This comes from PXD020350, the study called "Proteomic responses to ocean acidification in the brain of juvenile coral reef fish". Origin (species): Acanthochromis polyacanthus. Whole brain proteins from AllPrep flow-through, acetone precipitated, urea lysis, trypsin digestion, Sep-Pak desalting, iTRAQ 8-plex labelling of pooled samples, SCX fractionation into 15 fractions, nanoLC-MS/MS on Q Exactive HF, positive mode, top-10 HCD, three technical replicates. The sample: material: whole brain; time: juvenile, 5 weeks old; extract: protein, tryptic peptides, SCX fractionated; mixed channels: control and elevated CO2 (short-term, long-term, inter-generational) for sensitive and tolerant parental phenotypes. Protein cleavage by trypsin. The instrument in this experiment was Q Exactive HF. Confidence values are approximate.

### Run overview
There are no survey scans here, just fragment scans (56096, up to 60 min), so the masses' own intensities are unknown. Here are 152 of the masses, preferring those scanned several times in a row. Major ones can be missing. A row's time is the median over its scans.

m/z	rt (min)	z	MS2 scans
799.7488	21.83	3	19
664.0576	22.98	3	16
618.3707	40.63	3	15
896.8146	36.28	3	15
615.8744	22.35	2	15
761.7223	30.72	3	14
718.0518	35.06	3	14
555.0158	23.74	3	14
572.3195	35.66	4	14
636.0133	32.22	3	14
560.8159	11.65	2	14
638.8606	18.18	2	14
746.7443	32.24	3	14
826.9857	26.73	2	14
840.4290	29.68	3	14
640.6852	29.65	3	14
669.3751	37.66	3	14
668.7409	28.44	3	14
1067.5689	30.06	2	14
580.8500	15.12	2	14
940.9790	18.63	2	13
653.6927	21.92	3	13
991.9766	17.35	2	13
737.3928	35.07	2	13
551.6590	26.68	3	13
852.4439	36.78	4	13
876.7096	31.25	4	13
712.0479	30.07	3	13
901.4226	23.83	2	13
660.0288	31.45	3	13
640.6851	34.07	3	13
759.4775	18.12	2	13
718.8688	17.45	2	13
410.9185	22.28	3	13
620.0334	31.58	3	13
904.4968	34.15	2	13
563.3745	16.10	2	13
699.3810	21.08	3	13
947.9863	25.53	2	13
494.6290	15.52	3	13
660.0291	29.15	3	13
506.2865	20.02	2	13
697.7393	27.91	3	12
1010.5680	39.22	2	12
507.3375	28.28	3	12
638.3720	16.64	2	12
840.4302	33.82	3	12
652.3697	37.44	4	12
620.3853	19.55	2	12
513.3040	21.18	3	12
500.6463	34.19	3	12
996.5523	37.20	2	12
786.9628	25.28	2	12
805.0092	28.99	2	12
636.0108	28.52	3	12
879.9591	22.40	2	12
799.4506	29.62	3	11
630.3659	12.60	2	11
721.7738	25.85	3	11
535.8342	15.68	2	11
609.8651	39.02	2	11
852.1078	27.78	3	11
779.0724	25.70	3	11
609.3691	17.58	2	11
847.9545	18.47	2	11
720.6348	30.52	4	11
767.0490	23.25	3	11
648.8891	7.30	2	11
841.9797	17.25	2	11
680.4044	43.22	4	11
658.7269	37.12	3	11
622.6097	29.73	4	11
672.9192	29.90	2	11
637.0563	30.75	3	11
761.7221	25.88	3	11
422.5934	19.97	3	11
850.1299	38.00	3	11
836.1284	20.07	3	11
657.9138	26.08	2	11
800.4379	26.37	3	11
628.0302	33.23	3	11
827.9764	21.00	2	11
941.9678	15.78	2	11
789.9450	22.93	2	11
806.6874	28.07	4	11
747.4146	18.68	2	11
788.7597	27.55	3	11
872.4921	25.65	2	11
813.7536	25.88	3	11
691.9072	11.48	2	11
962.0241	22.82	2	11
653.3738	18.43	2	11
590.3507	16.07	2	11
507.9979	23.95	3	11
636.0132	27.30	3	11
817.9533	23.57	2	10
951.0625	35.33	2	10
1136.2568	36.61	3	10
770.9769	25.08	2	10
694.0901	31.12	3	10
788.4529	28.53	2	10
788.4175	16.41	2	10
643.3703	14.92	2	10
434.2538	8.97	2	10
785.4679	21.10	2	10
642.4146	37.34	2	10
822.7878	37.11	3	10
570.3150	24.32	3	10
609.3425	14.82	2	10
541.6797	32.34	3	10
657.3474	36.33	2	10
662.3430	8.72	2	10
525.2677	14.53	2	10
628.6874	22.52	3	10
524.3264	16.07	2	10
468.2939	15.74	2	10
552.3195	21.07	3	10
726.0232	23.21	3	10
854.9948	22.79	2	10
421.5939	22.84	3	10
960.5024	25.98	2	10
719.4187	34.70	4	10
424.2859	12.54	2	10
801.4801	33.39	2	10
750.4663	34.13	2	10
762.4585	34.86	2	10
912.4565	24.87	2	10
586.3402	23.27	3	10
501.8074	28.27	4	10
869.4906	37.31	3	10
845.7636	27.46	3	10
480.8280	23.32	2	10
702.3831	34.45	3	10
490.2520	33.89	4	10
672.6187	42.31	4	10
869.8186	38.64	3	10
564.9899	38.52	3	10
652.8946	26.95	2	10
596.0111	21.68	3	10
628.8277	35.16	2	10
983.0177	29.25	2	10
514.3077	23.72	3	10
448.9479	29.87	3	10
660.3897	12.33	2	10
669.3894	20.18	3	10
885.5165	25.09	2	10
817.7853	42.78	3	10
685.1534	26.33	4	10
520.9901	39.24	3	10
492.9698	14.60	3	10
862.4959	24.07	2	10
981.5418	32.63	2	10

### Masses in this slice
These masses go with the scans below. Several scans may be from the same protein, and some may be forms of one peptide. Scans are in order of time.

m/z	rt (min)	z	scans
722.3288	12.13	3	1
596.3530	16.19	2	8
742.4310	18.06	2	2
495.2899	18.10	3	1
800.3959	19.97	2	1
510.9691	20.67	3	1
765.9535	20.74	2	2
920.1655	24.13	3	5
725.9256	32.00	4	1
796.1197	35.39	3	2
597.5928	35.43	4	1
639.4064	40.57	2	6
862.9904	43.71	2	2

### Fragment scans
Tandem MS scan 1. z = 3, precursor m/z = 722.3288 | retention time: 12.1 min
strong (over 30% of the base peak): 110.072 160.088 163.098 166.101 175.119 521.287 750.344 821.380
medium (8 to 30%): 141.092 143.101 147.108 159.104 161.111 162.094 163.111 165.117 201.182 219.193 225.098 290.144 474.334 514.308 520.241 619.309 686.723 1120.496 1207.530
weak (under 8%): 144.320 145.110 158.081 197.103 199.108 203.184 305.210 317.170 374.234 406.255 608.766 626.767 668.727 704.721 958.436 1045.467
Labelled peaks: y1 +R at 175.119, y2 +D at 290.144, y4 +TE at 520.241, y5 +V at 619.309, y6 +M at 750.344, y7 +A at 821.380, y8 +H at 958.436, y9 +S at 1045.467, b1 +(+304.21)-T at 406.255, b2 +D at 521.287, b9 at 1120.496, b10 +S at 1207.530, int. SH-CO at 197.103, int. SH at 225.098, immonium H at 110.072, whole tag at 305.210
Rank 1: (+304.21)-TDPEGSGGDSHAMVTEDR
Confidence: very strong, 99%
Protein: Centrosomal protein of 170 kDa-like (A0A3Q1F818)

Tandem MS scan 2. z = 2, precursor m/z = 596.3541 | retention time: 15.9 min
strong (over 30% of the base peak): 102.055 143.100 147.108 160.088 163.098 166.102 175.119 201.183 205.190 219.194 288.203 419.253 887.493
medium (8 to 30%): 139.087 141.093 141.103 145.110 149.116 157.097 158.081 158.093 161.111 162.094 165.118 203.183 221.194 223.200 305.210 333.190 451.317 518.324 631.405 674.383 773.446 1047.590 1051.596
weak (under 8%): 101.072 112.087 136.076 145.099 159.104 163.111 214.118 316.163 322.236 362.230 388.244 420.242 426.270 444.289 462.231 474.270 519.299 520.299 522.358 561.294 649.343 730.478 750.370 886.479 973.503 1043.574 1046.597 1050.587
Labelled peaks: y1 +R at 175.119, y3 +SA at 333.190, y4 +E at 462.231, y5 +V at 561.294, y6 +L at 674.383, y7 +V at 773.446, b1 +(+304.21)-N at 419.253, b2 +V at 518.324, b3 +L at 631.405, b4 +V at 730.478, y1-NH3 at 158.093, y3-NH3 at 316.163, immonium E at 102.055, immonium R-NH3 at 112.087
Rank 1: (+304.21)-NVLVESAR
Confidence: very strong, 99%
Protein: Zgc:162944 (A0A3Q1FE32)

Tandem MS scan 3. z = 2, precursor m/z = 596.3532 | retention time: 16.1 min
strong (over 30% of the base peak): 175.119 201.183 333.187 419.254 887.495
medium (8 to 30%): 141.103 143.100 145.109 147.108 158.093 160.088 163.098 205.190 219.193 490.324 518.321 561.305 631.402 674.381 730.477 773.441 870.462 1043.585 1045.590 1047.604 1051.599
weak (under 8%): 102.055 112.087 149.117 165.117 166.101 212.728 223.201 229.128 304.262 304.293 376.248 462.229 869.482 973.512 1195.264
The same precursor as scan 2 and at about the same time. The peaks in common include that scan's b3, b4, y1, y3, y4, y5, y6 and y7.
Labelled peaks: y1 +R at 175.119, y3 +SA at 333.187, y4 +E at 462.229, y5 +V at 561.305, y6 +L at 674.381, y7 +V at 773.441, b1 +(+304.21)-N at 419.254, b2 +V at 518.321, b3 +L at 631.402, b4 +V at 730.477, y1-NH3 at 158.093, y2-NH3 at 229.128, a2 at 490.324, immonium E at 102.055, immonium R-NH3 at 112.087
Rank 1: (+304.21)-NVLVESAR
Confidence: very strong, 99%
Protein: Zgc:162944 (A0A3Q1FE32)

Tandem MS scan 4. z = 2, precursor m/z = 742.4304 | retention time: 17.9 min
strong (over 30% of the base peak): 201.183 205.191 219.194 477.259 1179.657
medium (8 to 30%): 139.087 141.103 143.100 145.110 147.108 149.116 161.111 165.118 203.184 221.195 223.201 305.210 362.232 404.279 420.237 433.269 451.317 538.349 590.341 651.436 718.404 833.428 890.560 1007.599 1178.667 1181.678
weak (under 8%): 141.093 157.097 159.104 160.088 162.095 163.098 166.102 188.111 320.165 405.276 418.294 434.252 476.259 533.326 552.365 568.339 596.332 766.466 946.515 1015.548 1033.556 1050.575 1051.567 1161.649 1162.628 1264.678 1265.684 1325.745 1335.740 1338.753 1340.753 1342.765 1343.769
Labelled peaks: y1 +K(+304.21) at 451.317, y2 +S at 538.349, y3 +L at 651.436, y4 +D at 766.466, y6 +IQ at 1007.599, b1 +(+304.21)-G at 362.232, b2 +D at 477.259, b3 +I at 590.341, b4 +Q at 718.404, b5 +D at 833.428, b6 +L at 946.515, b7 +S at 1033.556, b7-H2O at 1015.548, whole tag at 305.210
Rank 1: (+304.21)-GDIQDLSK(+304.21)
Confidence: very strong, 99%
Protein: Zgc:162944 (A0A3Q1FE32)

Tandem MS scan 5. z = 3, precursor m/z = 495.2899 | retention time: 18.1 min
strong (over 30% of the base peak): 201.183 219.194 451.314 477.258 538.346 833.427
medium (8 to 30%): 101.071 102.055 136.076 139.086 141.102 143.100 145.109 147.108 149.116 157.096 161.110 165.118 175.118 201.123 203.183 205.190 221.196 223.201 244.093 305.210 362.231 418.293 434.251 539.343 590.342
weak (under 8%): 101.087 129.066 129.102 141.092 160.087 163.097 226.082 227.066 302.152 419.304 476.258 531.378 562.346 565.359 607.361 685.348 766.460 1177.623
The same neutral mass as scan 4, in a different charge state and at about the same time. Recurring here: that scan's b1, b2, b3, b5, y1, y2 and y4.
Labelled peaks: y1 +K(+304.21) at 451.314, y2 +S at 538.346, y4 +DL at 766.460, b1 +(+304.21)-G at 362.231, b2 +D at 477.258, b3 +I at 590.342, b5 +QD at 833.427, a3 at 562.346, immonium Q at 101.071, whole tag at 305.210
Rank 1: (+304.21)-GDIQDLSK(+304.21)
Confidence: very strong, 99%
Protein: Zgc:162944 (A0A3Q1FE32)

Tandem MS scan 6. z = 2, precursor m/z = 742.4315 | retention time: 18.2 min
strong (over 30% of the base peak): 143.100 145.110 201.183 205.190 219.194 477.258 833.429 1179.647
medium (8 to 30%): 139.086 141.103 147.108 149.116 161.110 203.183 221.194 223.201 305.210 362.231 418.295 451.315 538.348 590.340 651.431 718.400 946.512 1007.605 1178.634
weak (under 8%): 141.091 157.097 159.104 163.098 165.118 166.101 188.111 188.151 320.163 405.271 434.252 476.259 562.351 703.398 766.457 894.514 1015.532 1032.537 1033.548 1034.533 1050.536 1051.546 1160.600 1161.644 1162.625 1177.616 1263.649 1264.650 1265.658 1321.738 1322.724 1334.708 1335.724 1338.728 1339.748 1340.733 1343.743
The same neutral mass as scan 5, in a different charge state and at about the same time. Shared peaks include that scan's b1, b2, b3, b5, y1, y2 and y4.
Labelled peaks: y1 +K(+304.21) at 451.315, y2 +S at 538.348, y3 +L at 651.431, y4 +D at 766.457, y5 +Q at 894.514, y6 +I at 1007.605, b1 +(+304.21)-G at 362.231, b2 +D at 477.258, b3 +I at 590.340, b4 +Q at 718.400, b5 +D at 833.429, b6 +L at 946.512, b7 +S at 1033.548, b7-H2O at 1015.532, a3 at 562.351, whole tag at 305.210
Rank 1: (+304.21)-GDIQDLSK(+304.21)
Confidence: very strong, 99%
Protein: Zgc:162944 (A0A3Q1FE32)

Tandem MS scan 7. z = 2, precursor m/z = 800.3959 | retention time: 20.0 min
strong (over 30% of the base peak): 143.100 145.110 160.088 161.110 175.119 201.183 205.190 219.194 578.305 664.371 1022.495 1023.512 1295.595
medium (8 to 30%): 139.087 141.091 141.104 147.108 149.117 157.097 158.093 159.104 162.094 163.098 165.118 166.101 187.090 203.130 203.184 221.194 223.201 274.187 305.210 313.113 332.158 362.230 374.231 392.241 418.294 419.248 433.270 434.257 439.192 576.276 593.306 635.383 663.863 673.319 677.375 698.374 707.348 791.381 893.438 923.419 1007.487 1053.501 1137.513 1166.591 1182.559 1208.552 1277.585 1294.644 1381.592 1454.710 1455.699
Labelled peaks: y1 +R at 175.119, y5 at 593.306, y6 +N at 707.348, y8 +SE at 923.419, y9 +V at 1022.495, y10 +D at 1137.513, y11 +A at 1208.552, b1 +(+304.21)-S at 392.241, b3 +AD at 578.305, b4 +V at 677.375, b6 +SE at 893.438, b7 +N at 1007.487, y1-NH3 at 158.093, y3-NH3 at 332.158, y5-NH3 at 576.276, parent-H2O++ at 791.381, whole tag at 305.210
Rank 1: (+304.21)-SADVSENPFSSR
Confidence: very strong, 99%
Protein: Relaxin-3 (A0A3Q1FVT7)

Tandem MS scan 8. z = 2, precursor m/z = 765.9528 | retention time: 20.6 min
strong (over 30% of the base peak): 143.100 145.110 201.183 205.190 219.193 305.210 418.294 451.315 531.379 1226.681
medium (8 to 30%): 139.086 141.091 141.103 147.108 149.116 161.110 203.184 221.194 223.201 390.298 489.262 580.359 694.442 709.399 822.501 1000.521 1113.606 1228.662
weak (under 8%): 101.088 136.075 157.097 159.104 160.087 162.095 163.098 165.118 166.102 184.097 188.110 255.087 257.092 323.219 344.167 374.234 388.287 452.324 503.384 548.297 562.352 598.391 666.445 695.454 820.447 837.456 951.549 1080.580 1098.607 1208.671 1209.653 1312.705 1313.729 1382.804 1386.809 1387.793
Labelled peaks: y1 +K(+304.21) at 451.315, y2 +E at 580.359, y3 +E at 709.399, y4 +Q at 837.456, y5 +Y at 1000.521, y6 +L at 1113.606, b1 +(+304.21)-L at 418.294, b2 +L at 531.379, b3 +Y at 694.442, b4 +Q at 822.501, b5 +E at 951.549, b6 +E at 1080.580, y2-H2O at 562.352, y6-H2O++ at 548.297, a1 at 390.298, a2 at 503.384, a3 at 666.445, immonium Y at 136.075, whole tag at 305.210
Rank 1: (+304.21)-LLYQEEK(+304.21)
Confidence: very strong, 99%
Protein: Alpha-macroglobulin receptor-binding domain-containing protein (A0A3Q1GNV1)

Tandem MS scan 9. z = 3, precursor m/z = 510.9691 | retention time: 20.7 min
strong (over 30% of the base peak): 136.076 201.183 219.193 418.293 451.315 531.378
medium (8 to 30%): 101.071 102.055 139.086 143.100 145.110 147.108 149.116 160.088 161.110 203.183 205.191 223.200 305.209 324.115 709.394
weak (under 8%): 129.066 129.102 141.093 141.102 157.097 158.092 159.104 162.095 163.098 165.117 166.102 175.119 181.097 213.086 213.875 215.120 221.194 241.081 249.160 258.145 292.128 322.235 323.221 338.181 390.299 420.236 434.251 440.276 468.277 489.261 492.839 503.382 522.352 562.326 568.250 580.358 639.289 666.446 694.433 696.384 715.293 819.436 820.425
Same neutral mass as scan 8, in a different charge state and at about the same time. Shared peaks include that scan's b1, b2, b3, y1, y2 and y3.
Labelled peaks: y1 +K(+304.21) at 451.315, y2 +E at 580.358, y3 +E at 709.394, b1 +(+304.21)-L at 418.293, b2 +L at 531.378, b3 +Y at 694.433, y4-H2O at 819.436, y4-NH3 at 820.425, a1 at 390.299, a2 at 503.382, a3 at 666.446, immonium Q at 101.071, immonium E at 102.055, immonium Y at 136.076, whole tag at 305.209
Rank 1: (+304.21)-LLYQEEK(+304.21)
Confidence: very strong, 98%
Protein: Alpha-macroglobulin receptor-binding domain-containing protein (A0A3Q1GNV1)

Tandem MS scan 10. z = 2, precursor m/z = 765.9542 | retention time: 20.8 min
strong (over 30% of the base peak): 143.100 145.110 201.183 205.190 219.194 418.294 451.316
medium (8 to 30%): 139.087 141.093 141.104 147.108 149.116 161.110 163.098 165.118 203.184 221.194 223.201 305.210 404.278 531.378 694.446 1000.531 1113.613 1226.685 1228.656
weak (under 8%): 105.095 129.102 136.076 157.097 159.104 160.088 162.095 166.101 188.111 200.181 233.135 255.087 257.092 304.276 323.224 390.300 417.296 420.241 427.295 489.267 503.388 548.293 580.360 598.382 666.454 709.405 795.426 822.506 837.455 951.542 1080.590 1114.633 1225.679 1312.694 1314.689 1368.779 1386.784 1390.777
The same precursor as scan 8 and at about the same time. Shared peaks include that scan's b5, b6, y1, y2, y3, y4, y5 and y6.
Labelled peaks: y1 +K(+304.21) at 451.316, y2 +E at 580.360, y3 +E at 709.405, y4 +Q at 837.455, y5 +Y at 1000.531, y6 +L at 1113.613, b1 +(+304.21)-L at 418.294, b2 +L at 531.378, b3 +Y at 694.446, b4 +Q at 822.506, b5 +E at 951.542, b6 +E at 1080.590, y6-H2O++ at 548.293, a1 at 390.300, a2 at 503.388, a3 at 666.454, immonium Y at 136.076
Rank 1: (+304.21)-LLYQEEK(+304.21)
Confidence: very strong, 99%
Protein: Alpha-macroglobulin receptor-binding domain-containing protein (A0A3Q1GNV1)

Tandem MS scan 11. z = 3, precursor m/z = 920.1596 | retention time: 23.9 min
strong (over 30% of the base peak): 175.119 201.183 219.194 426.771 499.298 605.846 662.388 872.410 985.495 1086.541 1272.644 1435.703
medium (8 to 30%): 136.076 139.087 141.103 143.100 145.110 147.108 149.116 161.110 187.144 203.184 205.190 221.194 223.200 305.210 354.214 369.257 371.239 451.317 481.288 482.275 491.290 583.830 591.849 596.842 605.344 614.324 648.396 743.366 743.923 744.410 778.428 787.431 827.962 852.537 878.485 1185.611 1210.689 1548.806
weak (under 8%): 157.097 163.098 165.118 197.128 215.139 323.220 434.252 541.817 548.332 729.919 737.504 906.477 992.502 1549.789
Labelled peaks: y1 +R at 175.119, y3 +PV at 371.239, y4 +Q at 499.298, y5 +D at 614.324, y6 +E at 743.366, y7 +E at 872.410, y8 +L at 985.495, y9 +T at 1086.541, y10 +V at 1185.611, y11 +S at 1272.644, y12 +Y at 1435.703, y13 +I at 1548.806, b1 +(+304.21)-K(+304.21) at 737.504, b1++ at 369.257, b2 +D at 852.537, b2++ at 426.771, b3++ +E at 491.290, b4++ +T at 541.817, b5 +Q at 1210.689, b5++ at 605.846, b6++ +I at 662.388, b7++ +Y at 743.923, b8++ +S at 787.431, y3-NH3 at 354.214, y4-H2O at 481.288, y4-NH3 at 482.275, b5-H2O++ at 596.842, b8-H2O++ at 778.428, b9-H2O++ at 827.962, b10-H2O++ at 878.485, int. TL-CO at 187.144, int. PV at 197.128, int. TL at 215.139, immonium Y at 136.076, whole tag at 305.210
Rank 1: (+304.21)-K(+304.21)DETQIYSVTLEEDQPVR
Confidence: very strong, 99%
Protein: Alpha-macroglobulin receptor-binding domain-containing protein (A0A3Q1GNV1)

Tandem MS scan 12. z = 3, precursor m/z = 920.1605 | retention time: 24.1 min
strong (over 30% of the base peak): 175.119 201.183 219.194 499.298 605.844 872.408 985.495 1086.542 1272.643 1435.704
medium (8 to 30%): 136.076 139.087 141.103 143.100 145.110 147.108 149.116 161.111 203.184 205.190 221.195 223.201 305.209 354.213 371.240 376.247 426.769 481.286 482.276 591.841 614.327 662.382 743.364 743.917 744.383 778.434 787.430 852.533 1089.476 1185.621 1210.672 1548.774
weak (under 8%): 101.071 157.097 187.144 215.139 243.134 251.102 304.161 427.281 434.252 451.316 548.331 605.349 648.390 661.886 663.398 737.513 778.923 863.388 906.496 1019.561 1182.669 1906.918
Same precursor as scan 11 and at about the same time. Shared peaks include scan 11's y6, y7, y8, y9, y10, y11, y12 and y13.
Labelled peaks: y1 +R at 175.119, y3 +PV at 371.240, y4 +Q at 499.298, y5 +D at 614.327, y6 +E at 743.364, y7 +E at 872.408, y8 +L at 985.495, y9 +T at 1086.542, y10 +V at 1185.621, y11 +S at 1272.643, y12 +Y at 1435.704, y13 +I at 1548.774, y16 +ETQ at 1906.918, b1 +(+304.21)-K(+304.21) at 737.513, b2 +D at 852.533, b2++ at 426.769, b5 +ETQ at 1210.672, b5++ at 605.844, b6++ +I at 662.382, b7++ +Y at 743.917, b8++ +S at 787.430, y3-NH3 at 354.213, y4-H2O at 481.286, y4-NH3 at 482.276, b8-H2O++ at 778.434, b8-NH3++ at 778.923, int. TL-CO at 187.144, int. TL at 215.139, int. LE at 243.134, int. YS at 251.102, immonium Q at 101.071, immonium Y at 136.076, whole tag at 305.209
Rank 1: (+304.21)-K(+304.21)DETQIYSVTLEEDQPVR
Confidence: very strong, 99%
Protein: Alpha-macroglobulin receptor-binding domain-containing protein (A0A3Q1GNV1)

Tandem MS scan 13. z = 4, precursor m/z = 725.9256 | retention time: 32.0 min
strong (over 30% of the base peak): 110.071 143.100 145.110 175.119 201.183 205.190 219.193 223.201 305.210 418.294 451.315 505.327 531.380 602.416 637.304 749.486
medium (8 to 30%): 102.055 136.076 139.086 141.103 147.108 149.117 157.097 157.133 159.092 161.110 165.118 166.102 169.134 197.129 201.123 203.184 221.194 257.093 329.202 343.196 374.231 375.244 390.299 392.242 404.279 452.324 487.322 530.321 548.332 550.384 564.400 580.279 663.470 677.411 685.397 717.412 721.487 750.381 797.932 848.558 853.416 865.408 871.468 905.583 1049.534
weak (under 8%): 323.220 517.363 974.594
Labelled peaks: none made
Rank 1: unassigned

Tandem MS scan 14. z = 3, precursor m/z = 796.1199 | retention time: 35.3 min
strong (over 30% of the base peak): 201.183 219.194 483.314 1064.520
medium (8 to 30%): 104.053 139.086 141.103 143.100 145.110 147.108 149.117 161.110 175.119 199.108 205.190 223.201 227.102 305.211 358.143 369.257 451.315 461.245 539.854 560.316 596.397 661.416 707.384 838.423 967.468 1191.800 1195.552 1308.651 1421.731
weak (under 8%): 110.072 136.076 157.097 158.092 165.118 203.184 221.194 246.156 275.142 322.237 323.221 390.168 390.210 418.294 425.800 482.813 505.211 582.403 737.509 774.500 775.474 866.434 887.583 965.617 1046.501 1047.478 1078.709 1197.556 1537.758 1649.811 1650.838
Labelled peaks: y1 +R at 175.119, y2 +A at 246.156, y4 +GS at 390.210, y5 +A at 461.245, y6 +V at 560.316, y7 +F at 707.384, y8 +M at 838.423, y9 +E at 967.468, y10 +P at 1064.520, y11 +M at 1195.552, y12 +L at 1308.651, y13 +L at 1421.731, y15 +ID at 1649.811, b1 +(+304.21)-K(+304.21) at 737.509, b1++ at 369.257, b2++ +I at 425.800, b3 +D at 965.617, b3++ at 483.314, b4 +L at 1078.709, b4++ at 539.854, b5 +L at 1191.800, b5++ at 596.397, y1-NH3 at 158.092, y10-H2O at 1046.501, y10-NH3 at 1047.478, int. PE-CO at 199.108, int. PE at 227.102, int. MPE at 358.143, int. PEMF at 505.211, immonium M at 104.053, whole tag at 305.211
Rank 1: (+304.21)-K(+304.21)IDLLMPEMFVAGSAR
Confidence: very strong, 99%
Protein: Alpha-macroglobulin receptor-binding domain-containing protein (A0A3Q1GNV1)

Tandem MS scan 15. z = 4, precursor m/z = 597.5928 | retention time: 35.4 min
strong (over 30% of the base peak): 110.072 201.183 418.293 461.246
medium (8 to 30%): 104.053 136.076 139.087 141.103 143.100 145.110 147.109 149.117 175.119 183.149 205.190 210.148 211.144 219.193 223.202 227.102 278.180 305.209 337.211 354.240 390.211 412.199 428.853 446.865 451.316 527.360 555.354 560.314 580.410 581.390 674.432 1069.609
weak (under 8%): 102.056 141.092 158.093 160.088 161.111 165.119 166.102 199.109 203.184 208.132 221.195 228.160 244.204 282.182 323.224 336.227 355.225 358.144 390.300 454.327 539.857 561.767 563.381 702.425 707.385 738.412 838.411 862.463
Labelled peaks: y1 +R at 175.119, y4 +GSA at 390.211, y5 +A at 461.246, y6 +V at 560.314, y7 +F at 707.385, y8 +M at 838.411, b4++ at 539.857, y1-NH3 at 158.093, immonium E at 102.056, immonium M at 104.053
Rank 1: (+304.21)-K(+304.21)IDLLMPEMFVAGSAR isolated at M+1
Confidence: strong, 90%
Protein: Alpha-macroglobulin receptor-binding domain-containing protein (A0A3Q1GNV1)

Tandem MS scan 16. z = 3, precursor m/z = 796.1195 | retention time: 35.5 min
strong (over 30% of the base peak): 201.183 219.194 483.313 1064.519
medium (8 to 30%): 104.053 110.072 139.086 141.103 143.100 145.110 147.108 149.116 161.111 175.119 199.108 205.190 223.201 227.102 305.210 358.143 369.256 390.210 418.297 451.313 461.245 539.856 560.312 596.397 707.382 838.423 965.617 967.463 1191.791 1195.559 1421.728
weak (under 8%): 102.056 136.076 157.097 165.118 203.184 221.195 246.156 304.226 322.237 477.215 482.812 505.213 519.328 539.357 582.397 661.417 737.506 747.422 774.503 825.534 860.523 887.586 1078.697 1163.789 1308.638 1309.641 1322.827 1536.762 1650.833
The same precursor as scan 14 and at about the same time. Recurring here: scan 14's y6, y7, y8, y9, y10, y11, y12 and y13.
Labelled peaks: y1 +R at 175.119, y2 +A at 246.156, y4 +GS at 390.210, y5 +A at 461.245, y6 +V at 560.312, y7 +F at 707.382, y8 +M at 838.423, y9 +E at 967.463, y10 +P at 1064.519, y11 +M at 1195.559, y12 +L at 1308.638, y13 +L at 1421.728, y14 +D at 1536.762, b1 +(+304.21)-K(+304.21) at 737.506, b1++ at 369.256, b3 +ID at 965.617, b3++ at 483.313, b4 +L at 1078.697, b4++ at 539.856, b5 +L at 1191.791, b5++ at 596.397, b6 +M at 1322.827, a5 at 1163.789, int. PE-CO at 199.108, int. PE at 227.102, int. MPE at 358.143, int. PEMF at 505.213, immonium E at 102.056, immonium M at 104.053, whole tag at 305.210, y12 M+1 at 1309.641
Rank 1: (+304.21)-K(+304.21)IDLLMPEMFVAGSAR
Confidence: very strong, 99%
Protein: Alpha-macroglobulin receptor-binding domain-containing protein (A0A3Q1GNV1)

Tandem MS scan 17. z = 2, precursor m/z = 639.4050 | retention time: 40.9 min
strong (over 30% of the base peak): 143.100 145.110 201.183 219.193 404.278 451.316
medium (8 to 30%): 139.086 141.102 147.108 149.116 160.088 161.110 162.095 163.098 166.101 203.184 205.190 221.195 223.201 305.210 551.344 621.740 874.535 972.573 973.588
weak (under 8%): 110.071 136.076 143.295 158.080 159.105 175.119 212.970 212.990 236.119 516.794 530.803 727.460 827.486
Labelled peaks: none made
Rank 1: no confident match

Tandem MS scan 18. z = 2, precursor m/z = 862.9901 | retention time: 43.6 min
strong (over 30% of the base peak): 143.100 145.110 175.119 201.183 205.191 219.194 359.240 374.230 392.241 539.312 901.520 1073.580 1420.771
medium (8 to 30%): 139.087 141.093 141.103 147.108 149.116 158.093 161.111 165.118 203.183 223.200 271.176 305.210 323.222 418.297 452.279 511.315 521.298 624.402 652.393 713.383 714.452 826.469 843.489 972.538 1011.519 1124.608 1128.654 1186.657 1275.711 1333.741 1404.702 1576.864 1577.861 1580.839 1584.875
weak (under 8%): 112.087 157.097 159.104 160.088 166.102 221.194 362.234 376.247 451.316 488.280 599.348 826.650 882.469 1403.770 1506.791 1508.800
Labelled peaks: y1 +R at 175.119, y3 +AL at 359.240, y4 +E at 488.280, y6 +IL at 714.452, y7 +E at 843.489, y8 +E at 972.538, y9 +T at 1073.580, y10 +I at 1186.657, y11 +F at 1333.741, b1 +(+304.21)-S at 392.241, b2 +F at 539.312, b3 +I at 652.393, b6 +TEE at 1011.519, b7 +I at 1124.608, y1-NH3 at 158.093, y2-NH3 at 271.176, y7-NH3 at 826.469, b2-H2O at 521.298, a2 at 511.315, a3 at 624.402, immonium R-NH3 at 112.087, whole tag at 305.210
Rank 1: (+304.21)-SFITEEILEALR
Confidence: very strong, 99%
Protein: Relaxin-3 (A0A3Q1FVT7)

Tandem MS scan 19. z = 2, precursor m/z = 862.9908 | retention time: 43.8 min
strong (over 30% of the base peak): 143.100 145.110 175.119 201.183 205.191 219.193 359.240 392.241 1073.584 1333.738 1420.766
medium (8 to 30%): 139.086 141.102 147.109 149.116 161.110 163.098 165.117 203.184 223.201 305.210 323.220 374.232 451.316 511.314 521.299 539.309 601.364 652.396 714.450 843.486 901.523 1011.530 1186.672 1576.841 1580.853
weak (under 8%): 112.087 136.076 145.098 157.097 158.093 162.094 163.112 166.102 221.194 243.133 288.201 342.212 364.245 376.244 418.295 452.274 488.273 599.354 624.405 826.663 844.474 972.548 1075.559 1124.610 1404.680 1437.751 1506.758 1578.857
Same precursor as scan 18 and at about the same time. Shared peaks include that scan's y3, y4, y6, y7, y8, y9, y10 and y11.
Labelled peaks: y1 +R at 175.119, y2 +L at 288.201, y3 +A at 359.240, y4 +E at 488.273, y5 +L at 601.364, y6 +I at 714.450, y7 +E at 843.486, y8 +E at 972.548, y9 +T at 1073.584, y10 +I at 1186.672, y11 +F at 1333.738, b1 +(+304.21)-S at 392.241, b2 +F at 539.309, b3 +I at 652.396, b6 +TEE at 1011.530, b7 +I at 1124.610, b10 +LEA at 1437.751, y1-NH3 at 158.093, y3-NH3 at 342.212, b2-H2O at 521.299, a1 at 364.245, a2 at 511.314, a3 at 624.405, immonium R-NH3 at 112.087, whole tag at 305.210
Rank 1: (+304.21)-SFITEEILEALR
Confidence: very strong, 99%
Protein: Relaxin-3 (A0A3Q1FVT7)

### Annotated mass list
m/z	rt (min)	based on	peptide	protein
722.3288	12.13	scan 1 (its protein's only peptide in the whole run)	(+304.21)-TDPEGSGGDSHAMVTEDR	Centrosomal protein of 170 kDa-like (A0A3Q1F818) (rests on one peptide)
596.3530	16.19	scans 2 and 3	(+304.21)-NVLVESAR	Zgc:162944 (A0A3Q1FE32)
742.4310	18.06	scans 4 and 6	(+304.21)-GDIQDLSK(+304.21)	Zgc:162944 (A0A3Q1FE32)
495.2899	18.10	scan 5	(+304.21)-GDIQDLSK(+304.21)	Zgc:162944 (A0A3Q1FE32)
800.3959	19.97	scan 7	(+304.21)-SADVSENPFSSR	Relaxin-3 (A0A3Q1FVT7)
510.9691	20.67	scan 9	(+304.21)-LLYQEEK(+304.21)	Alpha-macroglobulin receptor-binding domain-containing protein (A0A3Q1GNV1)
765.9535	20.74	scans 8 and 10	(+304.21)-LLYQEEK(+304.21)	Alpha-macroglobulin receptor-binding domain-containing protein (A0A3Q1GNV1)
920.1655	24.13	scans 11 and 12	(+304.21)-K(+304.21)DETQIYSVTLEEDQPVR	Alpha-macroglobulin receptor-binding domain-containing protein (A0A3Q1GNV1)
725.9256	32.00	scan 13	unlabelled	-
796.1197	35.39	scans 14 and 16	(+304.21)-K(+304.21)IDLLMPEMFVAGSAR	Alpha-macroglobulin receptor-binding domain-containing protein (A0A3Q1GNV1)
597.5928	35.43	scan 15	(+304.21)-K(+304.21)IDLLMPEMFVAGSAR isolated at M+1	Alpha-macroglobulin receptor-binding domain-containing protein (A0A3Q1GNV1)
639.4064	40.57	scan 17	unlabelled	-
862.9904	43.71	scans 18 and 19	(+304.21)-SFITEEILEALR	Relaxin-3 (A0A3Q1FVT7)

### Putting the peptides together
- Scans 2, 3, 4, 5 and 6: 2 peptides of Zgc:162944 (A0A3Q1FE32). These scans cover residues 92-99 and 103-110 of its 253 residues.
- Scans 7, 18 and 19: 2 peptides of Relaxin-3 (A0A3Q1FVT7). These scans cover residues 52-63 and 105-116 of its 147 residues.
- Scans 8, 9, 10, 11, 12, 14, 15 and 16: 3 peptides of Alpha-macroglobulin receptor-binding domain-containing protein (A0A3Q1GNV1). These scans cover residues 5-20, 346-352 and 434-451 of its 494 residues.